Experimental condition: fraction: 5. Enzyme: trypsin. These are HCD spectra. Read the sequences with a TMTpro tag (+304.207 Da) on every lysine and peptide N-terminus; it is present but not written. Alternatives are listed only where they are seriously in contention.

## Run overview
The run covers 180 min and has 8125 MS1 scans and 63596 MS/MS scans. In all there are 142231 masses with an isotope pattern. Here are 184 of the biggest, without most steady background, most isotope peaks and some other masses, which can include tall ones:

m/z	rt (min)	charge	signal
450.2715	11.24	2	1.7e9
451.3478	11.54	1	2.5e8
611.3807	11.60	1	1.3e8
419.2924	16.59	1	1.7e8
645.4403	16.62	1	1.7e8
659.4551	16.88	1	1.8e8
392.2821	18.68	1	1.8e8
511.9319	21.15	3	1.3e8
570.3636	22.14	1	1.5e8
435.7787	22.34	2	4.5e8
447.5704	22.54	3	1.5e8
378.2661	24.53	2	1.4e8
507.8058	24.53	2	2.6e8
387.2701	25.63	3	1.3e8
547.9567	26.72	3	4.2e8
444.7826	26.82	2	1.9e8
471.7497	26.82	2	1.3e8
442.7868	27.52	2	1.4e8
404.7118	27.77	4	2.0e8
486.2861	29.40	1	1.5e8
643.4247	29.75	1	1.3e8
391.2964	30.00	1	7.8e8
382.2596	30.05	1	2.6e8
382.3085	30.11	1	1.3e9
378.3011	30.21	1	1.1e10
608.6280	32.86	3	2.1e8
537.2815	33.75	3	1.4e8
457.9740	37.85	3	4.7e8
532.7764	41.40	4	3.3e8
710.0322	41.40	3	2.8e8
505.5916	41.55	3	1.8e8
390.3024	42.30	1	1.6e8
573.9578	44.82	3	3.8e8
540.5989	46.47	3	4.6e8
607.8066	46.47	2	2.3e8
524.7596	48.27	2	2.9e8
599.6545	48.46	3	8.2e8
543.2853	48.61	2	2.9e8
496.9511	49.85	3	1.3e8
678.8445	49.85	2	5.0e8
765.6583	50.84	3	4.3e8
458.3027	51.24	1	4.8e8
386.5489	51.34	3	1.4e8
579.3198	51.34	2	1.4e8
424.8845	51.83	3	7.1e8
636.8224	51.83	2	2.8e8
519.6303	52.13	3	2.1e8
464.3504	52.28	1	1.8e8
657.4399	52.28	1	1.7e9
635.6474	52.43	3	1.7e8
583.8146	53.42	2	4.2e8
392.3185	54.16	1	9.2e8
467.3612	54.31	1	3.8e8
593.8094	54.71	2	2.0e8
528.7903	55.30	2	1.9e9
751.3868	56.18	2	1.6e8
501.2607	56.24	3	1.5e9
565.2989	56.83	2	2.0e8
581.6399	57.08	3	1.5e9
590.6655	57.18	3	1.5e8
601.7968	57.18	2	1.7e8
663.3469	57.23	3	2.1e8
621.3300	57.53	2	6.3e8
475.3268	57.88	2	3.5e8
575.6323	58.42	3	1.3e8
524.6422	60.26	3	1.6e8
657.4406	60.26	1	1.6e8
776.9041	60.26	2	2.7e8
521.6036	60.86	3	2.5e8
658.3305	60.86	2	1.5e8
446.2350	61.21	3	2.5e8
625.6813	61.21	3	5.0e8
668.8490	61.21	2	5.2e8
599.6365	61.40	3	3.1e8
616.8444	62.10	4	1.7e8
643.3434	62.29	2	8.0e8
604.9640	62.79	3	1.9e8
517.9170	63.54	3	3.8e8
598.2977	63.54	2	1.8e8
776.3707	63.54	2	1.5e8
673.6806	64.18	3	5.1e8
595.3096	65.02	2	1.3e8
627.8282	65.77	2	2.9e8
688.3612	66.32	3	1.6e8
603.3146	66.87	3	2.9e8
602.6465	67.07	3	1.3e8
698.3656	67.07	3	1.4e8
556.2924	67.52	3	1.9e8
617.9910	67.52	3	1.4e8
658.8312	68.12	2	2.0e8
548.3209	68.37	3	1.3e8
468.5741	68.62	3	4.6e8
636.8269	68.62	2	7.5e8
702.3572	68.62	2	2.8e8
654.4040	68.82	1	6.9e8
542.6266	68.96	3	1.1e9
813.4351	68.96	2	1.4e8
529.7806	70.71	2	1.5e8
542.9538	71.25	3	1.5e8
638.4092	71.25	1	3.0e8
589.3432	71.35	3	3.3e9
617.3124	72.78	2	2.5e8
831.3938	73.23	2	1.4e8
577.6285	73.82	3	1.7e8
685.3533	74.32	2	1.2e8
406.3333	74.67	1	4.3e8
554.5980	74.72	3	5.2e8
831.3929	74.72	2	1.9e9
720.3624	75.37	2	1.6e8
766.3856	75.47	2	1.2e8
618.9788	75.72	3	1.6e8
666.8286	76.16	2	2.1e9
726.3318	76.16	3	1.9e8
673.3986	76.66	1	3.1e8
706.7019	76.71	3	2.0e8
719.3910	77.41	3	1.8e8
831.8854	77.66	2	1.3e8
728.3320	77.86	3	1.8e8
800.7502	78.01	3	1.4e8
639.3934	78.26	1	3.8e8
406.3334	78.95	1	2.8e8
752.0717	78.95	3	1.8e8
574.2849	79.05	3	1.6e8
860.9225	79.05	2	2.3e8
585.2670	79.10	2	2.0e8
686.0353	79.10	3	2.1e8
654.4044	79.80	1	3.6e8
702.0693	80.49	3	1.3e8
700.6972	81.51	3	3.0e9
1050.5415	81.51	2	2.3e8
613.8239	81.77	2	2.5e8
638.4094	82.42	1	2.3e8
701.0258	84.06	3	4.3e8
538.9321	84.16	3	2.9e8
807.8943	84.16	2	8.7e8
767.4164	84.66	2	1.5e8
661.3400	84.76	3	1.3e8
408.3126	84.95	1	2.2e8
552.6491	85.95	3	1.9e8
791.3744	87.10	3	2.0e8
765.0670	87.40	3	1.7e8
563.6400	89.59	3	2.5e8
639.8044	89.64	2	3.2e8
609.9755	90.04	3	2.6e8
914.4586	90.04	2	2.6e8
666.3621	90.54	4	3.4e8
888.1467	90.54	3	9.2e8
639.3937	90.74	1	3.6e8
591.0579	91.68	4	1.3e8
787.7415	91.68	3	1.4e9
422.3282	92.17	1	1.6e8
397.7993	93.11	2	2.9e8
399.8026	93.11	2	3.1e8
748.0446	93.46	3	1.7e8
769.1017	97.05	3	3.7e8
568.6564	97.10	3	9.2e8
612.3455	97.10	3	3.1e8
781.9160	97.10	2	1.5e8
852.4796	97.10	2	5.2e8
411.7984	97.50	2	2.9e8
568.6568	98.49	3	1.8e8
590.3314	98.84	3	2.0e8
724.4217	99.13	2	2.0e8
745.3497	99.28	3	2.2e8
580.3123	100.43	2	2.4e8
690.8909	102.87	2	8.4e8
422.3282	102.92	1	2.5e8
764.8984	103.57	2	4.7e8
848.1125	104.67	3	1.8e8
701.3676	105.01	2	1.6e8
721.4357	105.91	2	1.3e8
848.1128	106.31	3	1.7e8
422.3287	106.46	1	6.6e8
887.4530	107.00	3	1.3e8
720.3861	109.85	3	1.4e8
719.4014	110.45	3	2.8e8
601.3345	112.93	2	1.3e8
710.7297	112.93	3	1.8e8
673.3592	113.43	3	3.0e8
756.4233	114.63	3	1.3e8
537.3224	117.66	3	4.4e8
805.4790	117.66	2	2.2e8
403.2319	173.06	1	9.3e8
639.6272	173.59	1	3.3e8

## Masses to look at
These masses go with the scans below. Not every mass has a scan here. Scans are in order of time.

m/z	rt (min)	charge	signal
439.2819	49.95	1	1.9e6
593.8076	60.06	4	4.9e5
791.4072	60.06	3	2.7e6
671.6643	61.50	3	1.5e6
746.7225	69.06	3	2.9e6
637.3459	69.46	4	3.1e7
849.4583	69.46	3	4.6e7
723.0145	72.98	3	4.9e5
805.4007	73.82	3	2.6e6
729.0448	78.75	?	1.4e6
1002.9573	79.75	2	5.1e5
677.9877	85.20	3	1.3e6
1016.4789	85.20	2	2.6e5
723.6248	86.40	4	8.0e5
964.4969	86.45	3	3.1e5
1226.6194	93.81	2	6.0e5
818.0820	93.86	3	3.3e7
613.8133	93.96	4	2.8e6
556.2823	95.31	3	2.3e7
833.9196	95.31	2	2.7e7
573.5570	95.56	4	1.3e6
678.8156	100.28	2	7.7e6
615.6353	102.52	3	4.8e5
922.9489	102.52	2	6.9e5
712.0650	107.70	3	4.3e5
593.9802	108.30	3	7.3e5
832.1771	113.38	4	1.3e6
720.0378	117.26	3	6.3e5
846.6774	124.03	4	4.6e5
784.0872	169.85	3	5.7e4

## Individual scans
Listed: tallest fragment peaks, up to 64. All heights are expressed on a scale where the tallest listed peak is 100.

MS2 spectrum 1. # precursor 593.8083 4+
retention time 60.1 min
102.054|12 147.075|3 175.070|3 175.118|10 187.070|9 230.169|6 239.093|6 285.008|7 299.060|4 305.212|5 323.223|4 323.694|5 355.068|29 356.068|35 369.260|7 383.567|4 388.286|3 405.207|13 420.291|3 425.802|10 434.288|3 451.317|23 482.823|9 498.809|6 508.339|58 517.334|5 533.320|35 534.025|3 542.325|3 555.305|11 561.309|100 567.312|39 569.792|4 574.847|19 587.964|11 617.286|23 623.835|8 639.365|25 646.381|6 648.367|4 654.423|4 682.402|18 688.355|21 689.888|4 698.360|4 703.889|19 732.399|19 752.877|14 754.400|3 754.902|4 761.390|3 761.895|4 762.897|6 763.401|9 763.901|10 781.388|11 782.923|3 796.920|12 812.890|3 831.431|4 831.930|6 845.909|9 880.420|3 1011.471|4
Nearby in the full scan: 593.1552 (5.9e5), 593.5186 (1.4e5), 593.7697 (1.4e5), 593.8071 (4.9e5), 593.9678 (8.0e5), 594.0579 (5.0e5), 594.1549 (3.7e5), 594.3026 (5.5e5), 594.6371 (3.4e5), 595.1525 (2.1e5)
Matched peaks: 508.34 y(2) | 639.37 b(6)-H3PO4++ | 451.32 y(1) | 688.36 b(6)++ | 703.89 b(7)-H3PO4++ | 732.40 b(8)-H3PO4++ | 574.85 b(5)-H3PO4++ | 682.40 y(4) | 752.88 b(7)++ | 796.92 b(9)-H3PO4++ | 102.05 E immonium | 781.39 b(8)++ | 425.80 b(2)++ | 482.82 b(3)++ | 845.91 b(9)++ | 623.84 b(5)++ | 369.26 b(1)++ | 517.33 b(4)-H3PO4++ | 305.21 intact tag | 434.29 y(1)-NH3 | 880.42 b(10)-H2O++
Sequences that fit:
  KLNS[Phospho]DEEGESSGK, 99%

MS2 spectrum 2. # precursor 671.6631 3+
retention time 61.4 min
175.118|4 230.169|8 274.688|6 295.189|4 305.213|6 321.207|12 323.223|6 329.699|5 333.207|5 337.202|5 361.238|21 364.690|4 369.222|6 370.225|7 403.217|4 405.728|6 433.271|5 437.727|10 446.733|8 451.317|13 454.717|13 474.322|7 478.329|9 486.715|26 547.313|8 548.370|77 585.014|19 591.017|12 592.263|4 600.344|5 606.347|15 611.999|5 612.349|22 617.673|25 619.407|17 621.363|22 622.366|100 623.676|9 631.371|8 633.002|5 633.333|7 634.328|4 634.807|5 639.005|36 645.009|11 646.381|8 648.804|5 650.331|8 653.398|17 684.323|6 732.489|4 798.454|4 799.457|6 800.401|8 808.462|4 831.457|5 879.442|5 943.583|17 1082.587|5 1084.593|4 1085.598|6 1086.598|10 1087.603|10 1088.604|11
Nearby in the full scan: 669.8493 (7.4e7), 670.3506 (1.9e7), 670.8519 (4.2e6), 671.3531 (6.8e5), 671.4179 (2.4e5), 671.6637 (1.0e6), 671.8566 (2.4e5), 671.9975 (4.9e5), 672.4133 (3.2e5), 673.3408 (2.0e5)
Matched peaks: 548.37 y(2) | 639.01 prec-H3PO4+++ | 486.72 b(5)-H3PO4++ | 619.41 y(3) | 943.58 y(6) | 451.32 y(1) | 650.33 prec-CH4SO+++ | 305.21 intact tag | 684.32 b(9)-H3PO4++ | 274.69 y(2)++ | 648.80 b(8)-H3PO4++ | 433.27 b(1) | 329.70 b(3)-H3PO4++ | 732.49 y(4) | 403.22 b(4)-H3PO4++ | 295.19 b(2)++ | 592.26 b(7)-H3PO4++
Sequences that fit:
  QRS[Phospho]M[Oxidation]S[Phospho]PNLAPK, 99%

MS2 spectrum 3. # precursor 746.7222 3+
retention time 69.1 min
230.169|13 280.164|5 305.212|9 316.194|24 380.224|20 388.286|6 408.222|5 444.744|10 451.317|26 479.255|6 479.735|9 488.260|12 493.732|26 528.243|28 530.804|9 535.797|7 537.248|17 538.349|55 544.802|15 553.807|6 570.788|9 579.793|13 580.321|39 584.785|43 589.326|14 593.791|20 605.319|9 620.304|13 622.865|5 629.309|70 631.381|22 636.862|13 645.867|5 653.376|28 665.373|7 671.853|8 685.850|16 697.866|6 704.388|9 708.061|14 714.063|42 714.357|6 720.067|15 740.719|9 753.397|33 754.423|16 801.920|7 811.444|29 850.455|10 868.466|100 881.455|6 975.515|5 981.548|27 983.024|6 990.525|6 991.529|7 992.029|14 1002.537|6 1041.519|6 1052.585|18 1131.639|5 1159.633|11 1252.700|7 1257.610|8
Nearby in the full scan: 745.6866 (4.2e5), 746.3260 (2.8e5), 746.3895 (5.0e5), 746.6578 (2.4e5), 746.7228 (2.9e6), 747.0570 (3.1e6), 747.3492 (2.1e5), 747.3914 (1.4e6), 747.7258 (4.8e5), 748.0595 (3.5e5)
Matched peaks: 868.47 y(6) | 629.31 b(8)++ | 538.35 y(2) | 584.79 b(7)-H2O++ | 714.06 prec-H3PO4+++ | 580.32 b(8)-H3PO4++ | 811.44 y(5) | 528.24 b(6)-H2O++ | 653.38 y(3) | 981.55 y(7) | 493.73 b(5)++ | 451.32 y(1) | 316.19 b(3)-H3PO4++ | 631.38 b(3)-H3PO4 | 593.79 b(7)++ | 380.22 b(4)-H3PO4++ | 1052.59 y(8) | 537.25 b(6)++ | 685.85 b(9)++ | 754.42 y(4) | 544.80 b(7)-H3PO4++ | 636.86 b(9)-H3PO4++ | 620.30 b(8)-H2O++ | 488.26 b(6)-H3PO4++ | 1159.63 b(8)-H3PO4 | 444.74 b(5)-H3PO4++ | 850.46 y(6)-H2O | 305.21 intact tag | 740.72 prec-H2O+++ | 1257.61 b(8) | 801.92 b(13)-H3PO4++ | 1252.70 y(10) | 665.37 b(10)-H3PO4++ | 714.36 b(10)++ | 975.52 b(6)-H3PO4
Sequences that fit:
  RST[Phospho]QESLAIGGTDSK, 50%
  RS[Phospho]TQESLAIGGTDSK, 45%
These differ only in where the modification sits.

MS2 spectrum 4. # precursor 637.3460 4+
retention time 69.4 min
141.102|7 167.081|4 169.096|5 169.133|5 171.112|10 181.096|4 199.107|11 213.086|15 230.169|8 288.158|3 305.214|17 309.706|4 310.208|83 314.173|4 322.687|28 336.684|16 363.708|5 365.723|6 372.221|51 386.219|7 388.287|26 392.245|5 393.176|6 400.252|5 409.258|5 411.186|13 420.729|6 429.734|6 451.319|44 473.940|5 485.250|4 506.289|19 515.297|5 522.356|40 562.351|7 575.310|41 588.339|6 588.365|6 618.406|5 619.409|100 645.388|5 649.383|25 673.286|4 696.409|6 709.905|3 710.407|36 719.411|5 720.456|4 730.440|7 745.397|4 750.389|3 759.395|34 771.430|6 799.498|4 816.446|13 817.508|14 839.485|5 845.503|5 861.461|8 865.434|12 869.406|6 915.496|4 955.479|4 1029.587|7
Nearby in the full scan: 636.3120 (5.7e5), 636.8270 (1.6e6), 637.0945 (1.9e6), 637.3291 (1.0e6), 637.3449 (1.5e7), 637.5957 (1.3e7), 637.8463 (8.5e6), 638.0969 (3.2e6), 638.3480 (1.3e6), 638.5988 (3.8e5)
Matched peaks: 619.41 y(3) | 310.21 y(3)++ | 451.32 y(1) | 575.31 b(3)-H3PO4 | 522.36 y(2) | 710.41 b(8)-H3PO4++ | 759.40 b(8)++ | 649.38 int. SEK | 506.29 b(2) | 305.21 intact tag | 213.09 int. PD | 817.51 y(5) | 816.45 b(10)-H3PO4++ | 411.19 int. PDPT | 865.43 b(10)++ | 199.11 int. PT | 171.11 int. PT-CO | 562.35 int. EK | 141.10 int. PA-CO | 1029.59 y(7) | 869.41 b(5) | 771.43 b(5)-H3PO4 | 645.39 int. KPD | 400.25 y(5)-H2O++ | 169.10 int. PA | 839.49 y(10)++ | 409.26 y(5)++ | 515.30 y(7)++ | 845.50 int. PVSEK | 392.25 b(1) | 955.48 b(12)-H2O++ | 799.50 y(5)-H2O | 673.29 b(3) | 181.10 int. PT-H2O | 720.46 y(4) | 750.39 b(8)-H2O++
Sequences that fit:
  SNS[Phospho]PVSEKPDPTPAK, 99%

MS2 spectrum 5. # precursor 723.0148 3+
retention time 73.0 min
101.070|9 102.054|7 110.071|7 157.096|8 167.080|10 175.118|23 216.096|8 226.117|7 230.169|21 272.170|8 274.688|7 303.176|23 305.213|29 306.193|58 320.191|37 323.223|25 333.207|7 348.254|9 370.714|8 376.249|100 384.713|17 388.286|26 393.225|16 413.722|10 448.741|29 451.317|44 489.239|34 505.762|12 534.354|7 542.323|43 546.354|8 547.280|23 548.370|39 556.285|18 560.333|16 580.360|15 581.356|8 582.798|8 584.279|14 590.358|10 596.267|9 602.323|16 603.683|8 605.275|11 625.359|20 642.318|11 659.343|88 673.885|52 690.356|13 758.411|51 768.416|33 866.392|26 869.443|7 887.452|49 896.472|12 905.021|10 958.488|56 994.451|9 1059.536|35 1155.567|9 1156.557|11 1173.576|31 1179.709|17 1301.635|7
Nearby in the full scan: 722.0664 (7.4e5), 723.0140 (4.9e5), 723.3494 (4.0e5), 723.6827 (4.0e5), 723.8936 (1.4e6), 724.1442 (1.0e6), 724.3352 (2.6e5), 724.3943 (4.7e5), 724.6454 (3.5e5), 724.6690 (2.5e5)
Matched peaks: 376.25 b(1) | 659.34 y(6) | 958.49 y(9) | 758.41 y(7) | 887.45 y(8) | 542.32 b(3)-H3PO4 | 1059.54 y(10) | 489.24 y(4) | 768.42 b(5)-H3PO4 | 1173.58 y(11) | 305.21 intact tag | 866.39 b(5) | 175.12 y(1) | 303.18 y(2) | 602.32 y(5) | 690.36 prec-H3PO4+++ | 896.47 b(6)-H3PO4 | 642.32 y(6)-NH3 | 1156.56 y(11)-NH3 | 994.45 b(6) | 348.25 a(1) | 101.07 Q immonium | 1155.57 y(11)-H2O | 216.10 int. NT | 157.10 int. VG | 1301.64 y(12) | 869.44 y(8)-H2O | 102.05 E immonium
Sequences that fit:
  APS[Phospho]PEQNTAEVGLGEQR, 90%

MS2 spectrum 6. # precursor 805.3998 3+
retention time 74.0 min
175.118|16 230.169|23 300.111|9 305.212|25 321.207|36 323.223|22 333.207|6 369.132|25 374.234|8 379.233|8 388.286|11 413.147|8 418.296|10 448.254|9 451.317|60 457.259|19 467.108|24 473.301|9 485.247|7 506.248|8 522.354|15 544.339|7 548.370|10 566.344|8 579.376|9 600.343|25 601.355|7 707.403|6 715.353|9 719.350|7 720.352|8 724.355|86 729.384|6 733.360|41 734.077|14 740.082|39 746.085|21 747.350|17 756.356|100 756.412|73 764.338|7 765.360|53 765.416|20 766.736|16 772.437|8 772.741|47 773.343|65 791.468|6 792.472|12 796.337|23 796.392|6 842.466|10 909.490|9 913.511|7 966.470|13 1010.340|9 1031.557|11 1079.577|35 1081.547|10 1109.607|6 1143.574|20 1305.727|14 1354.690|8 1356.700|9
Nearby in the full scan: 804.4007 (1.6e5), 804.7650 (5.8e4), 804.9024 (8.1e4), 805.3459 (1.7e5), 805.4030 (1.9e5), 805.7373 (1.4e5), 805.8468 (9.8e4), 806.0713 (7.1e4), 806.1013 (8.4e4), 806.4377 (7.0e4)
Matched peaks: 451.32 y(1) | 772.74 prec-H3PO4+++ | 305.21 intact tag | 1305.73 y(9) | 418.30 b(1) | 909.49 y(5) | 379.23 b(5)-H3PO4++ | 566.34 y(2) | 506.25 b(7)-H3PO4++ | 544.34 b(3)-H3PO4 | 601.36 b(4)-H3PO4 | 1109.61 y(7)
Sequences that fit:
  IGS[Phospho]GRSS[Phospho]PVTVNQTDK, 75%
  IGS[Phospho]GRS[Phospho]SPVTVNQTDK, 10%
These differ only in where the modification sits.

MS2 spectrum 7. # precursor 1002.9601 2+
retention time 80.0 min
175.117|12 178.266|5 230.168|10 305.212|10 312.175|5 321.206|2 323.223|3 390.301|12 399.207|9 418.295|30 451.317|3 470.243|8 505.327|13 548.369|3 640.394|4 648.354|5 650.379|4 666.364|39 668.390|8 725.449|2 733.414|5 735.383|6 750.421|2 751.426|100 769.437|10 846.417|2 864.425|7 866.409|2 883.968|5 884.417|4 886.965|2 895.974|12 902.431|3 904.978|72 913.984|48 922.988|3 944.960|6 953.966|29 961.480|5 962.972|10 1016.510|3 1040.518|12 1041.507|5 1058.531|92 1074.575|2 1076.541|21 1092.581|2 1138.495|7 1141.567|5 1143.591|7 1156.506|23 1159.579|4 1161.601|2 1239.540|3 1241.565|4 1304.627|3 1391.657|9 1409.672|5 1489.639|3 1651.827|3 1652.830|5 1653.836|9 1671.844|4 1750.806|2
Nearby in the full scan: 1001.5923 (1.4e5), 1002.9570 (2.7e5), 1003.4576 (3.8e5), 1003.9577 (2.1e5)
Matched peaks: 751.43 b(4)-H3PO4 | 1058.53 y(10)-H3PO4 | 666.36 y(6) | 418.30 b(1) | 953.97 prec-H3PO4++ | 1156.51 y(10) | 505.33 b(2) | 390.30 a(1) | 175.12 y(1) | 305.21 intact tag | 399.21 y(3) | 668.39 b(3) | 470.24 y(4) | 864.43 y(8)-H3PO4 | 1138.50 y(10)-H2O | 735.38 y(7)-H3PO4 | 312.18 y(2) | 961.48 y(9)-H3PO4 | 648.35 y(6)-H2O | 640.39 a(3) | 650.38 b(3)-H2O | 1241.57 b(8)-H3PO4 | 1239.54 y(11)-H3PO4 | 1489.64 y(13)-H3PO4 | 1074.58 b(7)-H3PO4
Sequences that fit:
  ISYT[Phospho]PPES[Phospho]PVASHR, 99%

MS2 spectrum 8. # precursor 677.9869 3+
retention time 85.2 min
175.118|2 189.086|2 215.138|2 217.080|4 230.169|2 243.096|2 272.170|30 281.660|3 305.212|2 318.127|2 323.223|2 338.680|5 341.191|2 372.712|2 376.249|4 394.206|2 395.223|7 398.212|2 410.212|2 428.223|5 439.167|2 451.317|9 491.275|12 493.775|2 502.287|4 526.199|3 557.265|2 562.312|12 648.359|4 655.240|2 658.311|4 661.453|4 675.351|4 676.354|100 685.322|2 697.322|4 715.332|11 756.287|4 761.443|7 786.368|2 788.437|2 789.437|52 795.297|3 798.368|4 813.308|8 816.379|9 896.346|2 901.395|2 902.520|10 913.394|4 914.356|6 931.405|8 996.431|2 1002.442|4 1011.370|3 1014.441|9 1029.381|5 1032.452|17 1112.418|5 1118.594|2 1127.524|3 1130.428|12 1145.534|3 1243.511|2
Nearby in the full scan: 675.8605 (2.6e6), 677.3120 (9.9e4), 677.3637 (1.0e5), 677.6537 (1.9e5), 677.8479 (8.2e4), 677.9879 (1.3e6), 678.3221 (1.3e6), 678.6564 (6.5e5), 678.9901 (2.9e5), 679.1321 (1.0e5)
Matched peaks: 676.35 b(4) | 789.44 b(5) | 272.17 y(2) | 1032.45 y(10)-H3PO4 | 562.31 b(3) | 491.28 b(2) | 1130.43 y(10) | 715.33 y(7)-H3PO4 | 902.52 b(6) | 816.38 y(8)-H3PO4 | 813.31 y(7) | 931.41 y(9)-H3PO4 | 761.44 a(5) | 914.36 y(8) | 1029.38 y(9) | 428.22 y(4)-H3PO4 | 1112.42 y(10)-H2O | 658.31 y(6)-H3PO4 | 217.08 int. TD | 648.36 a(4) | 376.25 b(1) | 756.29 y(6) | 526.20 y(4) | 1011.37 y(9)-H2O | 1145.53 y(11)-H3PO4 | 795.30 y(7)-H2O | 175.12 y(1) | 215.14 int. LT | 341.19 y(3)-H3PO4 | 305.21 intact tag | 655.24 y(5) | 557.27 y(5)-H3PO4 | 1243.51 y(11) | 189.09 int. TD-CO | 439.17 y(3) | 318.13 int. TDT | 896.35 y(8)-H2O | 1118.59 b(8)
Sequences that fit:
  ADANLLTDTGTESS[Phospho]PR, 98%

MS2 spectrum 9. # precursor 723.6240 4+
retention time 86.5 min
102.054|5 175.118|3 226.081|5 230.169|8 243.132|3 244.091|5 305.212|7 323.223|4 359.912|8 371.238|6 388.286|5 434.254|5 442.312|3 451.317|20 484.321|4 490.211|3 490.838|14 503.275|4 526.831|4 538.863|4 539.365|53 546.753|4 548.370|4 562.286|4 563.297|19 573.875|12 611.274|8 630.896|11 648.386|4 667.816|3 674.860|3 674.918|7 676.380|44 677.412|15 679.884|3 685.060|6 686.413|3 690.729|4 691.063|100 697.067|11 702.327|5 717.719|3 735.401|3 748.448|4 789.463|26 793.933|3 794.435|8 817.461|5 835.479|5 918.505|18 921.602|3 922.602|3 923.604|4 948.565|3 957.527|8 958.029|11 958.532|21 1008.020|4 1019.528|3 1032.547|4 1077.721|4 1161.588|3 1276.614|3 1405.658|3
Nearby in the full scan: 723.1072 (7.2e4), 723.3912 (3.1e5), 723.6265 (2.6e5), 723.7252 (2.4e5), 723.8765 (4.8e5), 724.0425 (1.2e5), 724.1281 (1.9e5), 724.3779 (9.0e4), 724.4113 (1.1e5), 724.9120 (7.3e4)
Matched peaks: 539.37 y(4)++ | 676.38 b(3) | 789.46 b(4) | 451.32 y(1) | 563.30 b(2) | 918.51 b(5) | 490.84 y(3)++ | 573.88 y(5)-H3PO4++ | 630.90 y(6)-H3PO4++ | 359.91 y(4)+++ | 305.21 intact tag | 226.08 int. EN-H2O | 102.05 E immonium | 244.09 int. EN | 434.25 b(1) | 648.39 a(3) | 1032.55 b(6) | 1077.72 y(4) | 442.31 y(2)++ | 1276.61 b(8) | 1405.66 b(9) | 1161.59 b(7) | 679.88 y(6)++ | 735.40 y(7)-NH3++ | 243.13 int. EL
Sequences that fit:
  EELLENEDEQNS[Phospho]PPKK, 99%

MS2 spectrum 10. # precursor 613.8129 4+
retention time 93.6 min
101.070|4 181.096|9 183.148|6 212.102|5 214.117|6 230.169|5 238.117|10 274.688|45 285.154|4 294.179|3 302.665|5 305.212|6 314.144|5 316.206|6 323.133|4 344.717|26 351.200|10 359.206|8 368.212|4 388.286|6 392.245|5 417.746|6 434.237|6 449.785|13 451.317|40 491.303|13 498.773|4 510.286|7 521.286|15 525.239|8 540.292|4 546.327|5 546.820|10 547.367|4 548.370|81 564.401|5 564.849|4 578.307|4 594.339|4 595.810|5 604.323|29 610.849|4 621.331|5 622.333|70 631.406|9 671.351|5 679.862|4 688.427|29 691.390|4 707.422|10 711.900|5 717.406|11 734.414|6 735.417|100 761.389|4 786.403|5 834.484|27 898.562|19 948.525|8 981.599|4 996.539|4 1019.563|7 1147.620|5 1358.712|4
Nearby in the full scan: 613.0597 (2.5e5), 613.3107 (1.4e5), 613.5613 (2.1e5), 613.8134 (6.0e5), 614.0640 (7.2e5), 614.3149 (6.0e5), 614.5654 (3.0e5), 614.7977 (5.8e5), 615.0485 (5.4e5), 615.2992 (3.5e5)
Matched peaks: 735.42 b(4) | 548.37 y(2) | 622.33 b(3) | 274.69 y(2)++ | 451.32 y(1) | 604.32 b(3)-H2O | 688.43 y(4)-H3PO4 | 834.48 b(5) | 344.72 y(4)-H3PO4++ | 898.56 y(6)-H3PO4 | 521.29 b(2) | 449.79 y(6)-H3PO4++ | 717.41 b(4)-H2O | 707.42 a(4) | 631.41 y(3)-H3PO4 | 948.53 b(6) | 1019.56 b(7) | 316.21 y(3)-H3PO4++ | 214.12 int. VN | 305.21 intact tag | 1147.62 b(8) | 314.14 int. NAQ | 392.25 b(1) | 786.40 y(4) | 498.77 y(6)++ | 594.34 a(3) | 540.29 y(7)-H3PO4++ | 996.54 y(6) | 1358.71 b(10)-H3PO4 | 285.15 int. VNA | 101.07 Q immonium
Sequences that fit:
  SETLVNAQQT[Phospho]PLGT[Phospho]PK, 98%

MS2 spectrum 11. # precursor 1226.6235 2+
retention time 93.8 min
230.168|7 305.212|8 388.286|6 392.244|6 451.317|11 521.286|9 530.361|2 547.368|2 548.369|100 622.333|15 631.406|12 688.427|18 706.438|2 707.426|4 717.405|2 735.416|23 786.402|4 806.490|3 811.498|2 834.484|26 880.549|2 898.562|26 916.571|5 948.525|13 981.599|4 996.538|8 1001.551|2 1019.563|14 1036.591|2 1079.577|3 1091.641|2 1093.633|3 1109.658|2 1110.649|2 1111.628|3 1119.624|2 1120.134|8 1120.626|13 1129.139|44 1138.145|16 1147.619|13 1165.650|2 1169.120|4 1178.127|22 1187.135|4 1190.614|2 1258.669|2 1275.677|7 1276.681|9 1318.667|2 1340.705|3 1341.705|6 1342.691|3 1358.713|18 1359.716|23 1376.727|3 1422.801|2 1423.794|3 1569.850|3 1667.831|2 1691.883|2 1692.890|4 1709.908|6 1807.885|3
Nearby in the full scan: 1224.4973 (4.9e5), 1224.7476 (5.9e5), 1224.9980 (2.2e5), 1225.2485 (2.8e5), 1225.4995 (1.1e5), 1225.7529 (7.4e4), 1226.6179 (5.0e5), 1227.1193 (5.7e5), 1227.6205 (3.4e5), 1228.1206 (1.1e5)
The same neutral mass as scan 10, at another charge and at about the same time. Recurring here: that scan's b(5), b(6), b(7), b(8), y(1), y(2), y(4) and y(6).
Matched peaks: 548.37 y(2) | 834.48 b(5) | 898.56 y(6)-H3PO4 | 735.42 b(4) | 1359.72 b(10)-H3PO4 M+1 | 688.43 y(4)-H3PO4 | 1358.71 b(10)-H3PO4 | 622.33 b(3) | 1019.56 b(7) | 948.53 b(6) | 1147.62 b(8) | 631.41 y(3)-H3PO4 | 451.32 y(1) | 521.29 b(2) | 1276.68 b(9) M+1 | 305.21 intact tag | 996.54 y(6) | 1275.68 b(9) | 392.24 b(1) | 707.43 a(4) | 786.40 y(4) | 806.49 a(5) | 1079.58 y(7)-H3PO4 | 717.41 b(4)-H2O | 530.36 y(2)-H2O | 1119.62 a(8) | 1001.55 b(7)-H2O
Sequences that fit:
  SETLVNAQQT[Phospho]PLGT[Phospho]PK, 99%

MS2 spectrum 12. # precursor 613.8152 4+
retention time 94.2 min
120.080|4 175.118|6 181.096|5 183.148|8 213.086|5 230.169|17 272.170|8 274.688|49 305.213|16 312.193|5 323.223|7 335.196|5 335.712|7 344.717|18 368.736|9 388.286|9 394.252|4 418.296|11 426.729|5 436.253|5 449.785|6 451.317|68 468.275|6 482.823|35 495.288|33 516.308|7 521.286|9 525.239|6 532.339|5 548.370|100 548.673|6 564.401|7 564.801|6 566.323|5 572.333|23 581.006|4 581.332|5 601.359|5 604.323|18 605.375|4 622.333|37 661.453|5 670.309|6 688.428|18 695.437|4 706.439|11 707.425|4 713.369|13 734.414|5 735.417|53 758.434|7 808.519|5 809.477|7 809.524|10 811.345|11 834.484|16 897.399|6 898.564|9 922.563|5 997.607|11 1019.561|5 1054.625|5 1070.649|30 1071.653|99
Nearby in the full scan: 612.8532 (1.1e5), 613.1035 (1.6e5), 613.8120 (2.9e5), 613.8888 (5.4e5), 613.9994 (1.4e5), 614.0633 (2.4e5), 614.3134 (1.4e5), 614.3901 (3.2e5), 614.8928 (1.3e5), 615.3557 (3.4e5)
Same neutral mass as scan 11, in a different charge state and at about the same time. The peaks in common include scan 11's b(2), b(3), b(4), b(5), b(7), y(1) and y(2).
Matched peaks: 548.37 y(2) | 451.32 y(1) | 735.42 b(4) | 274.69 y(2)++ | 622.33 b(3) | 344.72 y(4)-H3PO4++ | 604.32 b(3)-H2O | 688.43 y(4)-H3PO4 | 834.48 b(5) | 305.21 intact tag | 521.29 b(2) | 898.56 y(6)-H3PO4 | 449.79 y(6)-H3PO4++ | 1019.56 b(7) | 707.43 a(4)
Sequences that fit:
  SETLVNAQQT[Phospho]PLGT[Phospho]PK, 75%

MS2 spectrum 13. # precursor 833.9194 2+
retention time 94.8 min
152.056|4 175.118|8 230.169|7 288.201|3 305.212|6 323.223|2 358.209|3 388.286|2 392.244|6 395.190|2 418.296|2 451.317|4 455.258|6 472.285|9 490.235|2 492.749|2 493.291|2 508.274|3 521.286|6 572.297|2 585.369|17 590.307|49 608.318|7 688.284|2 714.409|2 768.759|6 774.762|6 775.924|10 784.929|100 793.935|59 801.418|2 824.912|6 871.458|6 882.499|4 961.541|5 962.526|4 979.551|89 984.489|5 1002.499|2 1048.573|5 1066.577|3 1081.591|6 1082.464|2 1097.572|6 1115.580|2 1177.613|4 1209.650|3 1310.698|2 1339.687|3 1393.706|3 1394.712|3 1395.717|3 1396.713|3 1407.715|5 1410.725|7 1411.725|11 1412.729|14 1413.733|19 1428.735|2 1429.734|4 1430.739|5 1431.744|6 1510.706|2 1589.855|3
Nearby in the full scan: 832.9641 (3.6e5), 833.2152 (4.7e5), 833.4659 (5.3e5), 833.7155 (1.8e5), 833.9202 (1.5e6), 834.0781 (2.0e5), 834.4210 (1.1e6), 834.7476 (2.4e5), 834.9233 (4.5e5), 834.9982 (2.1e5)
Matched peaks: 784.93 prec-H3PO4++ | 979.55 y(9) | 590.31 b(3)-H3PO4 | 585.37 y(5) | 472.29 y(4) | 175.12 y(1) | 455.26 y(4)-NH3 | 824.91 prec-H2O++ | 305.21 intact tag | 521.29 b(2) | 1097.57 b(8)-H3PO4 | 392.24 b(1) | 984.49 b(7)-H3PO4 | 961.54 y(9)-H2O | 1048.57 y(10)-H3PO4 | 962.53 y(9)-NH3 | 1177.61 y(11)-H3PO4 | 882.50 y(8) | 358.21 y(3)-NH3 | 508.27 int. PPAEL | 288.20 y(2) | 395.19 int. PPAE | 688.28 b(3) | 493.29 a(2) | 1082.46 b(7) | 714.41 y(6)
Sequences that fit:
  SES[Phospho]PPAELPSLR, 99%

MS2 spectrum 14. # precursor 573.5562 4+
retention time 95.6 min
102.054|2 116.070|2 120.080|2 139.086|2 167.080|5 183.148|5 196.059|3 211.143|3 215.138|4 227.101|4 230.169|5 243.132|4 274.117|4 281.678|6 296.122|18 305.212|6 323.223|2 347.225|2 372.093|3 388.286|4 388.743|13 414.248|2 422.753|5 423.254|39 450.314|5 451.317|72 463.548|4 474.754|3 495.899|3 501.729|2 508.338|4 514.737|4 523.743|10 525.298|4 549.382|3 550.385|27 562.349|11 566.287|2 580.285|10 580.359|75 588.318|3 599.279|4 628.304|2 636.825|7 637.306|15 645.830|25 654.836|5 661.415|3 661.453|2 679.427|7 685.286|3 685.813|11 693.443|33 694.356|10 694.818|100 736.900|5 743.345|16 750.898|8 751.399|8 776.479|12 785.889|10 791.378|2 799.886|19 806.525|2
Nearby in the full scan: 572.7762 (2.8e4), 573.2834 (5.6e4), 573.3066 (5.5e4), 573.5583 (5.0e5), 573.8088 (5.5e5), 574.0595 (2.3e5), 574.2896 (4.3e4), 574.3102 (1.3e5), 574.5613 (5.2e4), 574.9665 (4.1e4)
Matched peaks: 694.82 b(9)++ | 580.36 y(2) | 451.32 y(1) | 693.44 y(3) | 645.83 b(9)-H3PO4++ | 799.89 b(11)++ | 743.35 b(10)++ | 637.31 b(8)++ | 562.35 y(2)-H2O | 685.81 b(9)-H2O++ | 523.74 b(6)++ | 580.29 b(7)++ | 694.36 b(10)-H3PO4++ | 751.40 b(11)-H3PO4++ M+1 | 750.90 b(11)-H3PO4++ | 305.21 intact tag | 281.68 y(2)-H2O++ | 183.15 int. PL-CO | 215.14 int. EL-CO | 514.74 b(6)-H2O++ | 243.13 int. EL | 588.32 b(8)-H3PO4++ | 211.14 int. PL | 474.75 b(6)-H3PO4++ | 102.05 E immonium | 347.23 y(3)++ | 806.53 y(4) | 628.30 b(8)-H2O++ | 791.38 b(11)-NH3++
Sequences that fit:
  SRSTT[Phospho]ELNDPLIEK, 30%
  S[Phospho]RSTTELNDPLIEK, 25%
  SRS[Phospho]TTELNDPLIEK, 20%
  SRST[Phospho]TELNDPLIEK, 20%
These differ only in where the modification sits.

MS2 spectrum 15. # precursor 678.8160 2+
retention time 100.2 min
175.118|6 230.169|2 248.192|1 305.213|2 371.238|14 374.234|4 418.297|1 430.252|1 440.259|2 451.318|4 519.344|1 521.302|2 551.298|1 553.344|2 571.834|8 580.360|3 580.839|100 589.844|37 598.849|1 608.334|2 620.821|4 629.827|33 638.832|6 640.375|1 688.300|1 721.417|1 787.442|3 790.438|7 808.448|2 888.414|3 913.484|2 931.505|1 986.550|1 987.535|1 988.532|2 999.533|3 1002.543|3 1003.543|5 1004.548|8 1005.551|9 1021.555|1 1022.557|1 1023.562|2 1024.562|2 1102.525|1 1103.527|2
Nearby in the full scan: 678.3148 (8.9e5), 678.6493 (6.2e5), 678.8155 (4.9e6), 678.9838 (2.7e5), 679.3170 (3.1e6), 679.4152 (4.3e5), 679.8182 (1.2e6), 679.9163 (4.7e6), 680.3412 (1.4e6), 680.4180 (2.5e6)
Matched peaks: 629.83 prec-H3PO4++ | 371.24 y(3) | 175.12 y(1) | 787.44 y(7)-H3PO4 | 888.41 b(5)-H3PO4 | 440.26 y(4)-H3PO4 | 521.30 b(2)-H3PO4 | 553.34 y(5)-H3PO4 | 608.33 b(3)-H3PO4 | 305.21 intact tag | 640.38 y(6)-H3PO4 | 721.42 b(4)-H3PO4 | 688.30 b(3)-H2O
Sequences that fit:
  S[Phospho]FSIS[Phospho]PVR, 99%

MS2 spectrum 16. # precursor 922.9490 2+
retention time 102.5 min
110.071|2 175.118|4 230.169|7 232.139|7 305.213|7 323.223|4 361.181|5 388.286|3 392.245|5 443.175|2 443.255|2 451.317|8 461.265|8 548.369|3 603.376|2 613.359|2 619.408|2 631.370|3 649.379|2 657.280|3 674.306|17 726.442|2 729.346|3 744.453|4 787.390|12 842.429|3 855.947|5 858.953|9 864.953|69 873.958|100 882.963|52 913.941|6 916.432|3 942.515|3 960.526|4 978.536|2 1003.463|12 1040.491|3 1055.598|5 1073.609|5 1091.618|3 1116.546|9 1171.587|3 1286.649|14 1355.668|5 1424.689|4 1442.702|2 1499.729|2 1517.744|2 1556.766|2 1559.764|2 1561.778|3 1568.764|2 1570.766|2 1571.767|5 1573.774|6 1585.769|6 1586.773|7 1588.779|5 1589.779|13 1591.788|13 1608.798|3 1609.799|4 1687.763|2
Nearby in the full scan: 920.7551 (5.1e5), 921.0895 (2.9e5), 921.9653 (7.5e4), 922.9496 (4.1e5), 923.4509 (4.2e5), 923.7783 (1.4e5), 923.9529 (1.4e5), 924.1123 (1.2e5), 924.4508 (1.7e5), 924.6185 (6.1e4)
Matched peaks: 873.96 prec-H3PO4++ | 674.31 y(6) | 1286.65 y(12) | 787.39 y(7) | 1003.46 y(9) | 1116.55 y(10) | 461.27 b(2)-H3PO4 | 232.14 y(2) | 305.21 intact tag | 913.94 prec-H2O++ | 361.18 y(3) | 392.25 b(1) | 1355.67 b(10) | 1073.61 b(8)-H3PO4 | 175.12 y(1) | 744.45 b(5)-H3PO4 | 960.53 b(7)-H3PO4 | 657.28 y(6)-NH3 | 842.43 b(5) | 631.37 b(4)-H3PO4 | 1040.49 b(7)-H2O | 729.35 b(4) | 1171.59 b(8) | 916.43 y(8) | 443.18 int. PSEE
Sequences that fit:
  SS[Phospho]GLISELPSEEGR, 98%

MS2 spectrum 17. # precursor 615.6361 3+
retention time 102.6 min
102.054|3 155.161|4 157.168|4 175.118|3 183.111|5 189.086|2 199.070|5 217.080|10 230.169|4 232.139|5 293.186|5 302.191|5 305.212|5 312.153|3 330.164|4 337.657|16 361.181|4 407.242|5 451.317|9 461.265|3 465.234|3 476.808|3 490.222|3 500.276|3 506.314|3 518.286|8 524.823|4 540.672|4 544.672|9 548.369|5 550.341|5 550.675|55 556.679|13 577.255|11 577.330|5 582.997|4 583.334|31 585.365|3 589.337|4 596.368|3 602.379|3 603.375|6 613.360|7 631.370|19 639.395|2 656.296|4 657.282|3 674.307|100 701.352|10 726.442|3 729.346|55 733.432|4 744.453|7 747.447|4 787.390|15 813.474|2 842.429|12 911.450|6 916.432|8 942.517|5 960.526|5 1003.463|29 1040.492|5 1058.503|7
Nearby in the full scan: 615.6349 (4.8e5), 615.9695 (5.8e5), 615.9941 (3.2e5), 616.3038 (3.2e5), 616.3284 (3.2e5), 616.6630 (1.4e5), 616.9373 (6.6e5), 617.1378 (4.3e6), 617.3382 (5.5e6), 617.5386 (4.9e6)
Same neutral mass as scan 16, in a different charge state and at about the same time. Shared peaks include scan 16's b(5), y(1), y(2), y(3), y(6), y(7), y(8) and y(9).
Matched peaks: 674.31 y(6) | 729.35 b(4) | 1003.46 y(9) | 631.37 b(4)-H3PO4 | 337.66 y(6)++ | 787.39 y(7) | 842.43 b(5) | 577.26 y(5) | 701.35 a(4) | 217.08 int. SE | 518.29 b(3)-H3PO4 | 916.43 y(8) | 1058.50 b(7) | 744.45 b(5)-H3PO4 | 911.45 b(6)-H2O | 232.14 y(2) | 1040.49 b(7)-H2O | 960.53 b(7)-H3PO4 | 199.07 int. SE-H2O | 305.21 intact tag | 361.18 y(3) | 330.16 int. ISE | 656.30 y(6)-H2O | 461.27 b(2)-H3PO4 | 102.05 E immonium | 312.15 int. ISE-H2O | 657.28 y(6)-NH3 | 175.12 y(1) | 490.22 y(4) | 189.09 int. SE-CO
Sequences that fit:
  SS[Phospho]GLISELPSEEGR, 65%
  S[Phospho]SGLISELPSEEGR, 35%
These differ only in where the modification sits.

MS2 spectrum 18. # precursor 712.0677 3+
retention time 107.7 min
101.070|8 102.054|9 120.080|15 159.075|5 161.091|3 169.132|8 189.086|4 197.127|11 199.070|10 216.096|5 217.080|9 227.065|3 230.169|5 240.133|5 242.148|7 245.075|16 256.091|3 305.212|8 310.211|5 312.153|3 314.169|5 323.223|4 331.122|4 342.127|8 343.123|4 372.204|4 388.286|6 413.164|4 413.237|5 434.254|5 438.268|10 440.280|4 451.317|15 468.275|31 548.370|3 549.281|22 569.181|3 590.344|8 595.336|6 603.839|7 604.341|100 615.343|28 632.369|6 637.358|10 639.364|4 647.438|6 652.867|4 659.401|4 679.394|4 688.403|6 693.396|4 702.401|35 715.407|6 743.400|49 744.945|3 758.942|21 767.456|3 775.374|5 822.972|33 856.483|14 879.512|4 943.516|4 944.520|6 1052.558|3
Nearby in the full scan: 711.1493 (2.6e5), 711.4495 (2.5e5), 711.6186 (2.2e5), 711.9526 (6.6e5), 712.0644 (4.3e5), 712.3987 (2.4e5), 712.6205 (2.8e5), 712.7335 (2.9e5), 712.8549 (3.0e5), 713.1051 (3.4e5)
Matched peaks: 604.34 b(5)++ | 702.40 b(7)++ | 822.97 b(9)++ | 549.28 b(2) | 758.94 b(8)++ | 438.27 int. PVLQ | 102.05 E immonium | 342.13 int. DPE | 305.21 intact tag | 101.07 Q immonium | 595.34 b(5)-H2O++ | 310.21 int. PVL | 775.37 b(4) | 434.25 b(1) | 693.40 b(7)-H2O++ | 879.51 b(10)++ | 659.40 int. PEK | 652.87 b(6)++ | 161.09 y(2)
Sequences that fit:
  EDPEKPVLQIESAA, 99%

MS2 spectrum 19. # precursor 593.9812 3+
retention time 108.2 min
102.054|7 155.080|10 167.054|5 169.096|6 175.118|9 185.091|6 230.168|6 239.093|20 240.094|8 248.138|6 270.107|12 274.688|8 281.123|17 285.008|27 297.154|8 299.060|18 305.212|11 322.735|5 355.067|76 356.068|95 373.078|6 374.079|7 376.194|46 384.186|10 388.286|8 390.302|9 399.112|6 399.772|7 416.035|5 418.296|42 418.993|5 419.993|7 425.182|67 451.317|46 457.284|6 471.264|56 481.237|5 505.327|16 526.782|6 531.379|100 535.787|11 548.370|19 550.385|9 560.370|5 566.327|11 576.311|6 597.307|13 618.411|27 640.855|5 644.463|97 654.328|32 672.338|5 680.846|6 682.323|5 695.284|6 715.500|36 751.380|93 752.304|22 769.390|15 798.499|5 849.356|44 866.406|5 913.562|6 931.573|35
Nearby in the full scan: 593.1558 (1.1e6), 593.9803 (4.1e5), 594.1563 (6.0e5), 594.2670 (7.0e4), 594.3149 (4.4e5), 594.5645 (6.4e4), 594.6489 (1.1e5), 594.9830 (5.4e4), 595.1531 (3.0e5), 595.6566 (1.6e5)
Matched peaks: 531.38 b(2) | 644.46 b(3) | 751.38 y(8)-H3PO4 | 425.18 y(8)++ | 471.26 y(4) | 376.19 y(8)-H3PO4++ | 849.36 y(8) | 418.30 b(1) | 715.50 b(4) | 931.57 b(6) | 654.33 y(7)-H3PO4 | 752.30 y(7) | 597.31 y(6)-H3PO4 | 270.11 int. DPG | 305.21 intact tag | 155.08 int. PG | 175.12 y(1) | 390.30 a(1) | 297.15 int. PAQ | 169.10 int. PA | 913.56 b(6)-H2O | 695.28 y(6) | 866.41 y(9)-H3PO4
Sequences that fit:
  LLLATDPGGS[Phospho]PAQR, 98%

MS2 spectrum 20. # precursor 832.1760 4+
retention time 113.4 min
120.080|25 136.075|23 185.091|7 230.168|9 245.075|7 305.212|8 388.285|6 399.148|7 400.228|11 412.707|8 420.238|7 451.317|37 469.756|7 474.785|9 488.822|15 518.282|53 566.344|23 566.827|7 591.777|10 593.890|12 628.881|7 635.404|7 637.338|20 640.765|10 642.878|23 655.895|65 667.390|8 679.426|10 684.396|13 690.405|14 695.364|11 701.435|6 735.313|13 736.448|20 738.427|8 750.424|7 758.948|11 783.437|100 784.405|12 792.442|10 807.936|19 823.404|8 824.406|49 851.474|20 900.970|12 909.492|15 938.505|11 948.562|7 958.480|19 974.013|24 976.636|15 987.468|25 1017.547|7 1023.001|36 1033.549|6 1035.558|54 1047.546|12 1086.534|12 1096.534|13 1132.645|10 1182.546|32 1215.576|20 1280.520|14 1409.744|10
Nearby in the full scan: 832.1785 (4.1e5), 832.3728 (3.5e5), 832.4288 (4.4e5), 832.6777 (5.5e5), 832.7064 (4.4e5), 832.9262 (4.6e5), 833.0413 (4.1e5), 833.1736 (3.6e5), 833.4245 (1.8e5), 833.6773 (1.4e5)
Matched peaks: 1035.56 y(7) | 518.28 y(7)++ | 451.32 y(1) | 1023.00 b(13)++ | 120.08 F immonium | 974.01 b(13)-H3PO4++ | 642.88 b(6)++ | 566.34 y(2) | 736.45 y(4) | 851.47 y(5) | 958.48 b(12)++ | 807.94 b(9)++ | 909.49 b(12)-H3PO4++ | 488.82 b(4)-H3PO4++ | 976.64 b(4)-H3PO4 | 684.40 b(7)-H2O++ | 1096.53 b(14)++ | 593.89 b(6)-H3PO4++ | 900.97 b(11)++ | 1047.55 b(14)-H3PO4++ | 758.95 b(9)-H3PO4++ | 938.51 y(6) | 679.43 y(3) | 305.21 intact tag | 1017.55 y(7)-H2O | 469.76 y(6)++ | 185.09 int. PS | 750.42 b(8)++ | 245.08 int. ED | 701.44 b(8)-H3PO4++
Sequences that fit:
  VKAS[Phospho]PITNDGEDEFVPSDGLDK, 95%

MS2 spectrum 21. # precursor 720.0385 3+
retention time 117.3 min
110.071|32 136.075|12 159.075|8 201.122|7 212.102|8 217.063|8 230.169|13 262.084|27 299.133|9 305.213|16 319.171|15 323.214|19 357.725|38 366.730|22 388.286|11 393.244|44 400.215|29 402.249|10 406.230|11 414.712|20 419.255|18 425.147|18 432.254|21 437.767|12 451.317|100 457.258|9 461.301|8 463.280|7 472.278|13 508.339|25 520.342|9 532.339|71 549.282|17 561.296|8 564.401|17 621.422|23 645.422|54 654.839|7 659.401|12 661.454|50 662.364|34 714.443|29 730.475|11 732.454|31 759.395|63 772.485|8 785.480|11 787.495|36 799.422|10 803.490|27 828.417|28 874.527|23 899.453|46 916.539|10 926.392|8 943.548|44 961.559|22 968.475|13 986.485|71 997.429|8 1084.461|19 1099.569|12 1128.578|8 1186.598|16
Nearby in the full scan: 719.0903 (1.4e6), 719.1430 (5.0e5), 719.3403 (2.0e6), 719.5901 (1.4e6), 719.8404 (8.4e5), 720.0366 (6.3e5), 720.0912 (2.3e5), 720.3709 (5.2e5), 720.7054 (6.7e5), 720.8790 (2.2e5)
Matched peaks: 532.34 b(2) | 986.49 y(10)-H3PO4 | 759.40 y(7) | 645.42 b(3) | 899.45 y(9)-H3PO4 | 943.55 b(7)-H2O | 732.45 b(4) | 714.44 b(4)-H2O | 828.42 y(8)-H3PO4 | 803.49 b(5) | 874.53 b(6) | 961.56 b(7) | 432.25 y(4) | 414.71 y(8)-H3PO4++ | 1084.46 y(10) | 419.26 b(1) | 1186.60 y(12)-H3PO4 | 305.21 intact tag | 319.17 y(3) | 1099.57 y(11)-H3PO4 | 785.48 b(5)-H2O | 926.39 y(8) | 159.08 int. SA | 561.30 y(5) | 997.43 y(9) | 201.12 int. IS
Sequences that fit:
  NIISAASLSAS[Phospho]PTELGSR, 98%

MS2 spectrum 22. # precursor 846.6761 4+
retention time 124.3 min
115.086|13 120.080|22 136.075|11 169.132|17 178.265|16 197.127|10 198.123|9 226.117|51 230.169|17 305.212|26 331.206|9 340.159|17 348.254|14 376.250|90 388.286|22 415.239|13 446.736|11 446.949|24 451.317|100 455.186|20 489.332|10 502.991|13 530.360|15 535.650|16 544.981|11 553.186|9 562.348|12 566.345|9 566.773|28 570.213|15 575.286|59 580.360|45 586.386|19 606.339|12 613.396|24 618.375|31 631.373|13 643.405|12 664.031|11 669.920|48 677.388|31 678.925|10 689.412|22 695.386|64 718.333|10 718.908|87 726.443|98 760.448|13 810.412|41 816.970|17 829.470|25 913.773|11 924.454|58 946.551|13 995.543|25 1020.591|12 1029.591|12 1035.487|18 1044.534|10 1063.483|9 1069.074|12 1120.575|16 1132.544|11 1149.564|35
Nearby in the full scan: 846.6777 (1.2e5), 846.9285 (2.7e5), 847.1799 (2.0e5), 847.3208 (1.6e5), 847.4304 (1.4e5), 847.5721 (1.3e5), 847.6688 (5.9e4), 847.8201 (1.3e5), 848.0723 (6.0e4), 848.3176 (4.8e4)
Matched peaks: 451.32 y(1) | 726.44 b(5)-H3PO4 | 376.25 b(1) | 718.91 b(8)-H3PO4++ | 695.39 y(3) | 575.29 y(7)++ | 924.45 y(5) | 226.12 int. PQ | 580.36 y(2) | 810.41 y(4) | 1149.56 y(7) | 677.39 b(7)++ | 566.77 y(7)-NH3++ | 305.21 intact tag | 995.54 b(13)-H3PO4++ | 120.08 F immonium | 455.19 int. PQND | 586.39 b(3) | 1035.49 y(6)-NH3 | 169.13 int. PV-CO | 340.16 int. PQN | 816.97 b(10)-H3PO4++ | 570.21 int. PQNDD | 530.36 int. PK | 348.25 a(1) | 562.35 y(2)-H2O | 643.41 b(4) | 1069.07 b(14)-H3PO4++ | 1132.54 y(7)-NH3 | 1044.53 b(13)++ | 197.13 int. PV | 198.12 int. PQ-CO
Sequences that fit:
  APLGT[Phospho]PKT[Phospho]PVLEDFPQNDDEK, 99%

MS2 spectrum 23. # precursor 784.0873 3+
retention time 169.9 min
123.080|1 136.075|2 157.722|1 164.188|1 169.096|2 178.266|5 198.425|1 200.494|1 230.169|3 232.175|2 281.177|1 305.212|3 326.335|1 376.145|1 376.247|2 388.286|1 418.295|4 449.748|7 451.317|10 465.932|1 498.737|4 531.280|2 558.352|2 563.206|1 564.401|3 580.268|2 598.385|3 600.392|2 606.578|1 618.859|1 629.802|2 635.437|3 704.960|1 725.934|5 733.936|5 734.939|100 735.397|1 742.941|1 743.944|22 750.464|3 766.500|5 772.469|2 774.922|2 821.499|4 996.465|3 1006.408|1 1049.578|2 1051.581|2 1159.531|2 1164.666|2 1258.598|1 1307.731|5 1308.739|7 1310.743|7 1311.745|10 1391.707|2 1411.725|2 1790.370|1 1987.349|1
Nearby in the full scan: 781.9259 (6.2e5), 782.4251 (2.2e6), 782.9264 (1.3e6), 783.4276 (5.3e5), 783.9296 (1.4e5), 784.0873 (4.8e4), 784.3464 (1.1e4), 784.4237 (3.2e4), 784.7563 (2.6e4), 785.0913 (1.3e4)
Matched peaks: 451.32 y(1) | 821.50 y(5) | 305.21 intact tag | 750.46 y(4) | 564.40 y(2) | 996.47 b(6) | 635.44 y(3) | 558.35 b(3)-H3PO4 | 1159.53 b(7) | 136.08 Y immonium | 376.25 b(1) | 1258.60 b(8)
Sequences that fit:
  ALS[Phospho]PQDYVATVADALK, 85%

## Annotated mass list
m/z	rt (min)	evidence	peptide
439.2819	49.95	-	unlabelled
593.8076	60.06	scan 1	KLNS[Phospho]DEEGESSGK
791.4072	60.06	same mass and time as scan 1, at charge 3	KLNS[Phospho]DEEGESSGK
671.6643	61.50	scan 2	QRS[Phospho]M[Oxidation]S[Phospho]PNLAPK
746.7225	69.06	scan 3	RST[Phospho]QESLAIGGTDSK (site uncertain)
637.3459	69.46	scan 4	SNS[Phospho]PVSEKPDPTPAK
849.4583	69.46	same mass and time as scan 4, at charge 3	SNS[Phospho]PVSEKPDPTPAK
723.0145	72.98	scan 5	APS[Phospho]PEQNTAEVGLGEQR
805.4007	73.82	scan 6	IGS[Phospho]GRSS[Phospho]PVTVNQTDK (site uncertain)
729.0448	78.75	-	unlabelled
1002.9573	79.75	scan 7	ISYT[Phospho]PPES[Phospho]PVASHR
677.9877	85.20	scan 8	ADANLLTDTGTESS[Phospho]PR
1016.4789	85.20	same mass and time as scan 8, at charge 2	ADANLLTDTGTESS[Phospho]PR
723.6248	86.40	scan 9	EELLENEDEQNS[Phospho]PPKK
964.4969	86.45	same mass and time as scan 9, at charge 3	EELLENEDEQNS[Phospho]PPKK
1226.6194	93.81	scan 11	SETLVNAQQT[Phospho]PLGT[Phospho]PK
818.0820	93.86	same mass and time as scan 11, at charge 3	SETLVNAQQT[Phospho]PLGT[Phospho]PK
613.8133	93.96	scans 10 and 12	SETLVNAQQT[Phospho]PLGT[Phospho]PK
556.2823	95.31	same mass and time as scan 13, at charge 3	SES[Phospho]PPAELPSLR
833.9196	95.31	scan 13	SES[Phospho]PPAELPSLR
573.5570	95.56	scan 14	SRSTT[Phospho]ELNDPLIEK (site uncertain)
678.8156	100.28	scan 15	S[Phospho]FSIS[Phospho]PVR
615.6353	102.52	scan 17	SS[Phospho]GLISELPSEEGR (site uncertain)
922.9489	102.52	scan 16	SS[Phospho]GLISELPSEEGR
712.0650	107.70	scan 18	EDPEKPVLQIESAA
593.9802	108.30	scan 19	LLLATDPGGS[Phospho]PAQR
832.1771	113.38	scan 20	VKAS[Phospho]PITNDGEDEFVPSDGLDK
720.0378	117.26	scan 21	NIISAASLSAS[Phospho]PTELGSR
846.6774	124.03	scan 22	APLGT[Phospho]PKT[Phospho]PVLEDFPQNDDEK
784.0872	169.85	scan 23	ALS[Phospho]PQDYVATVADALK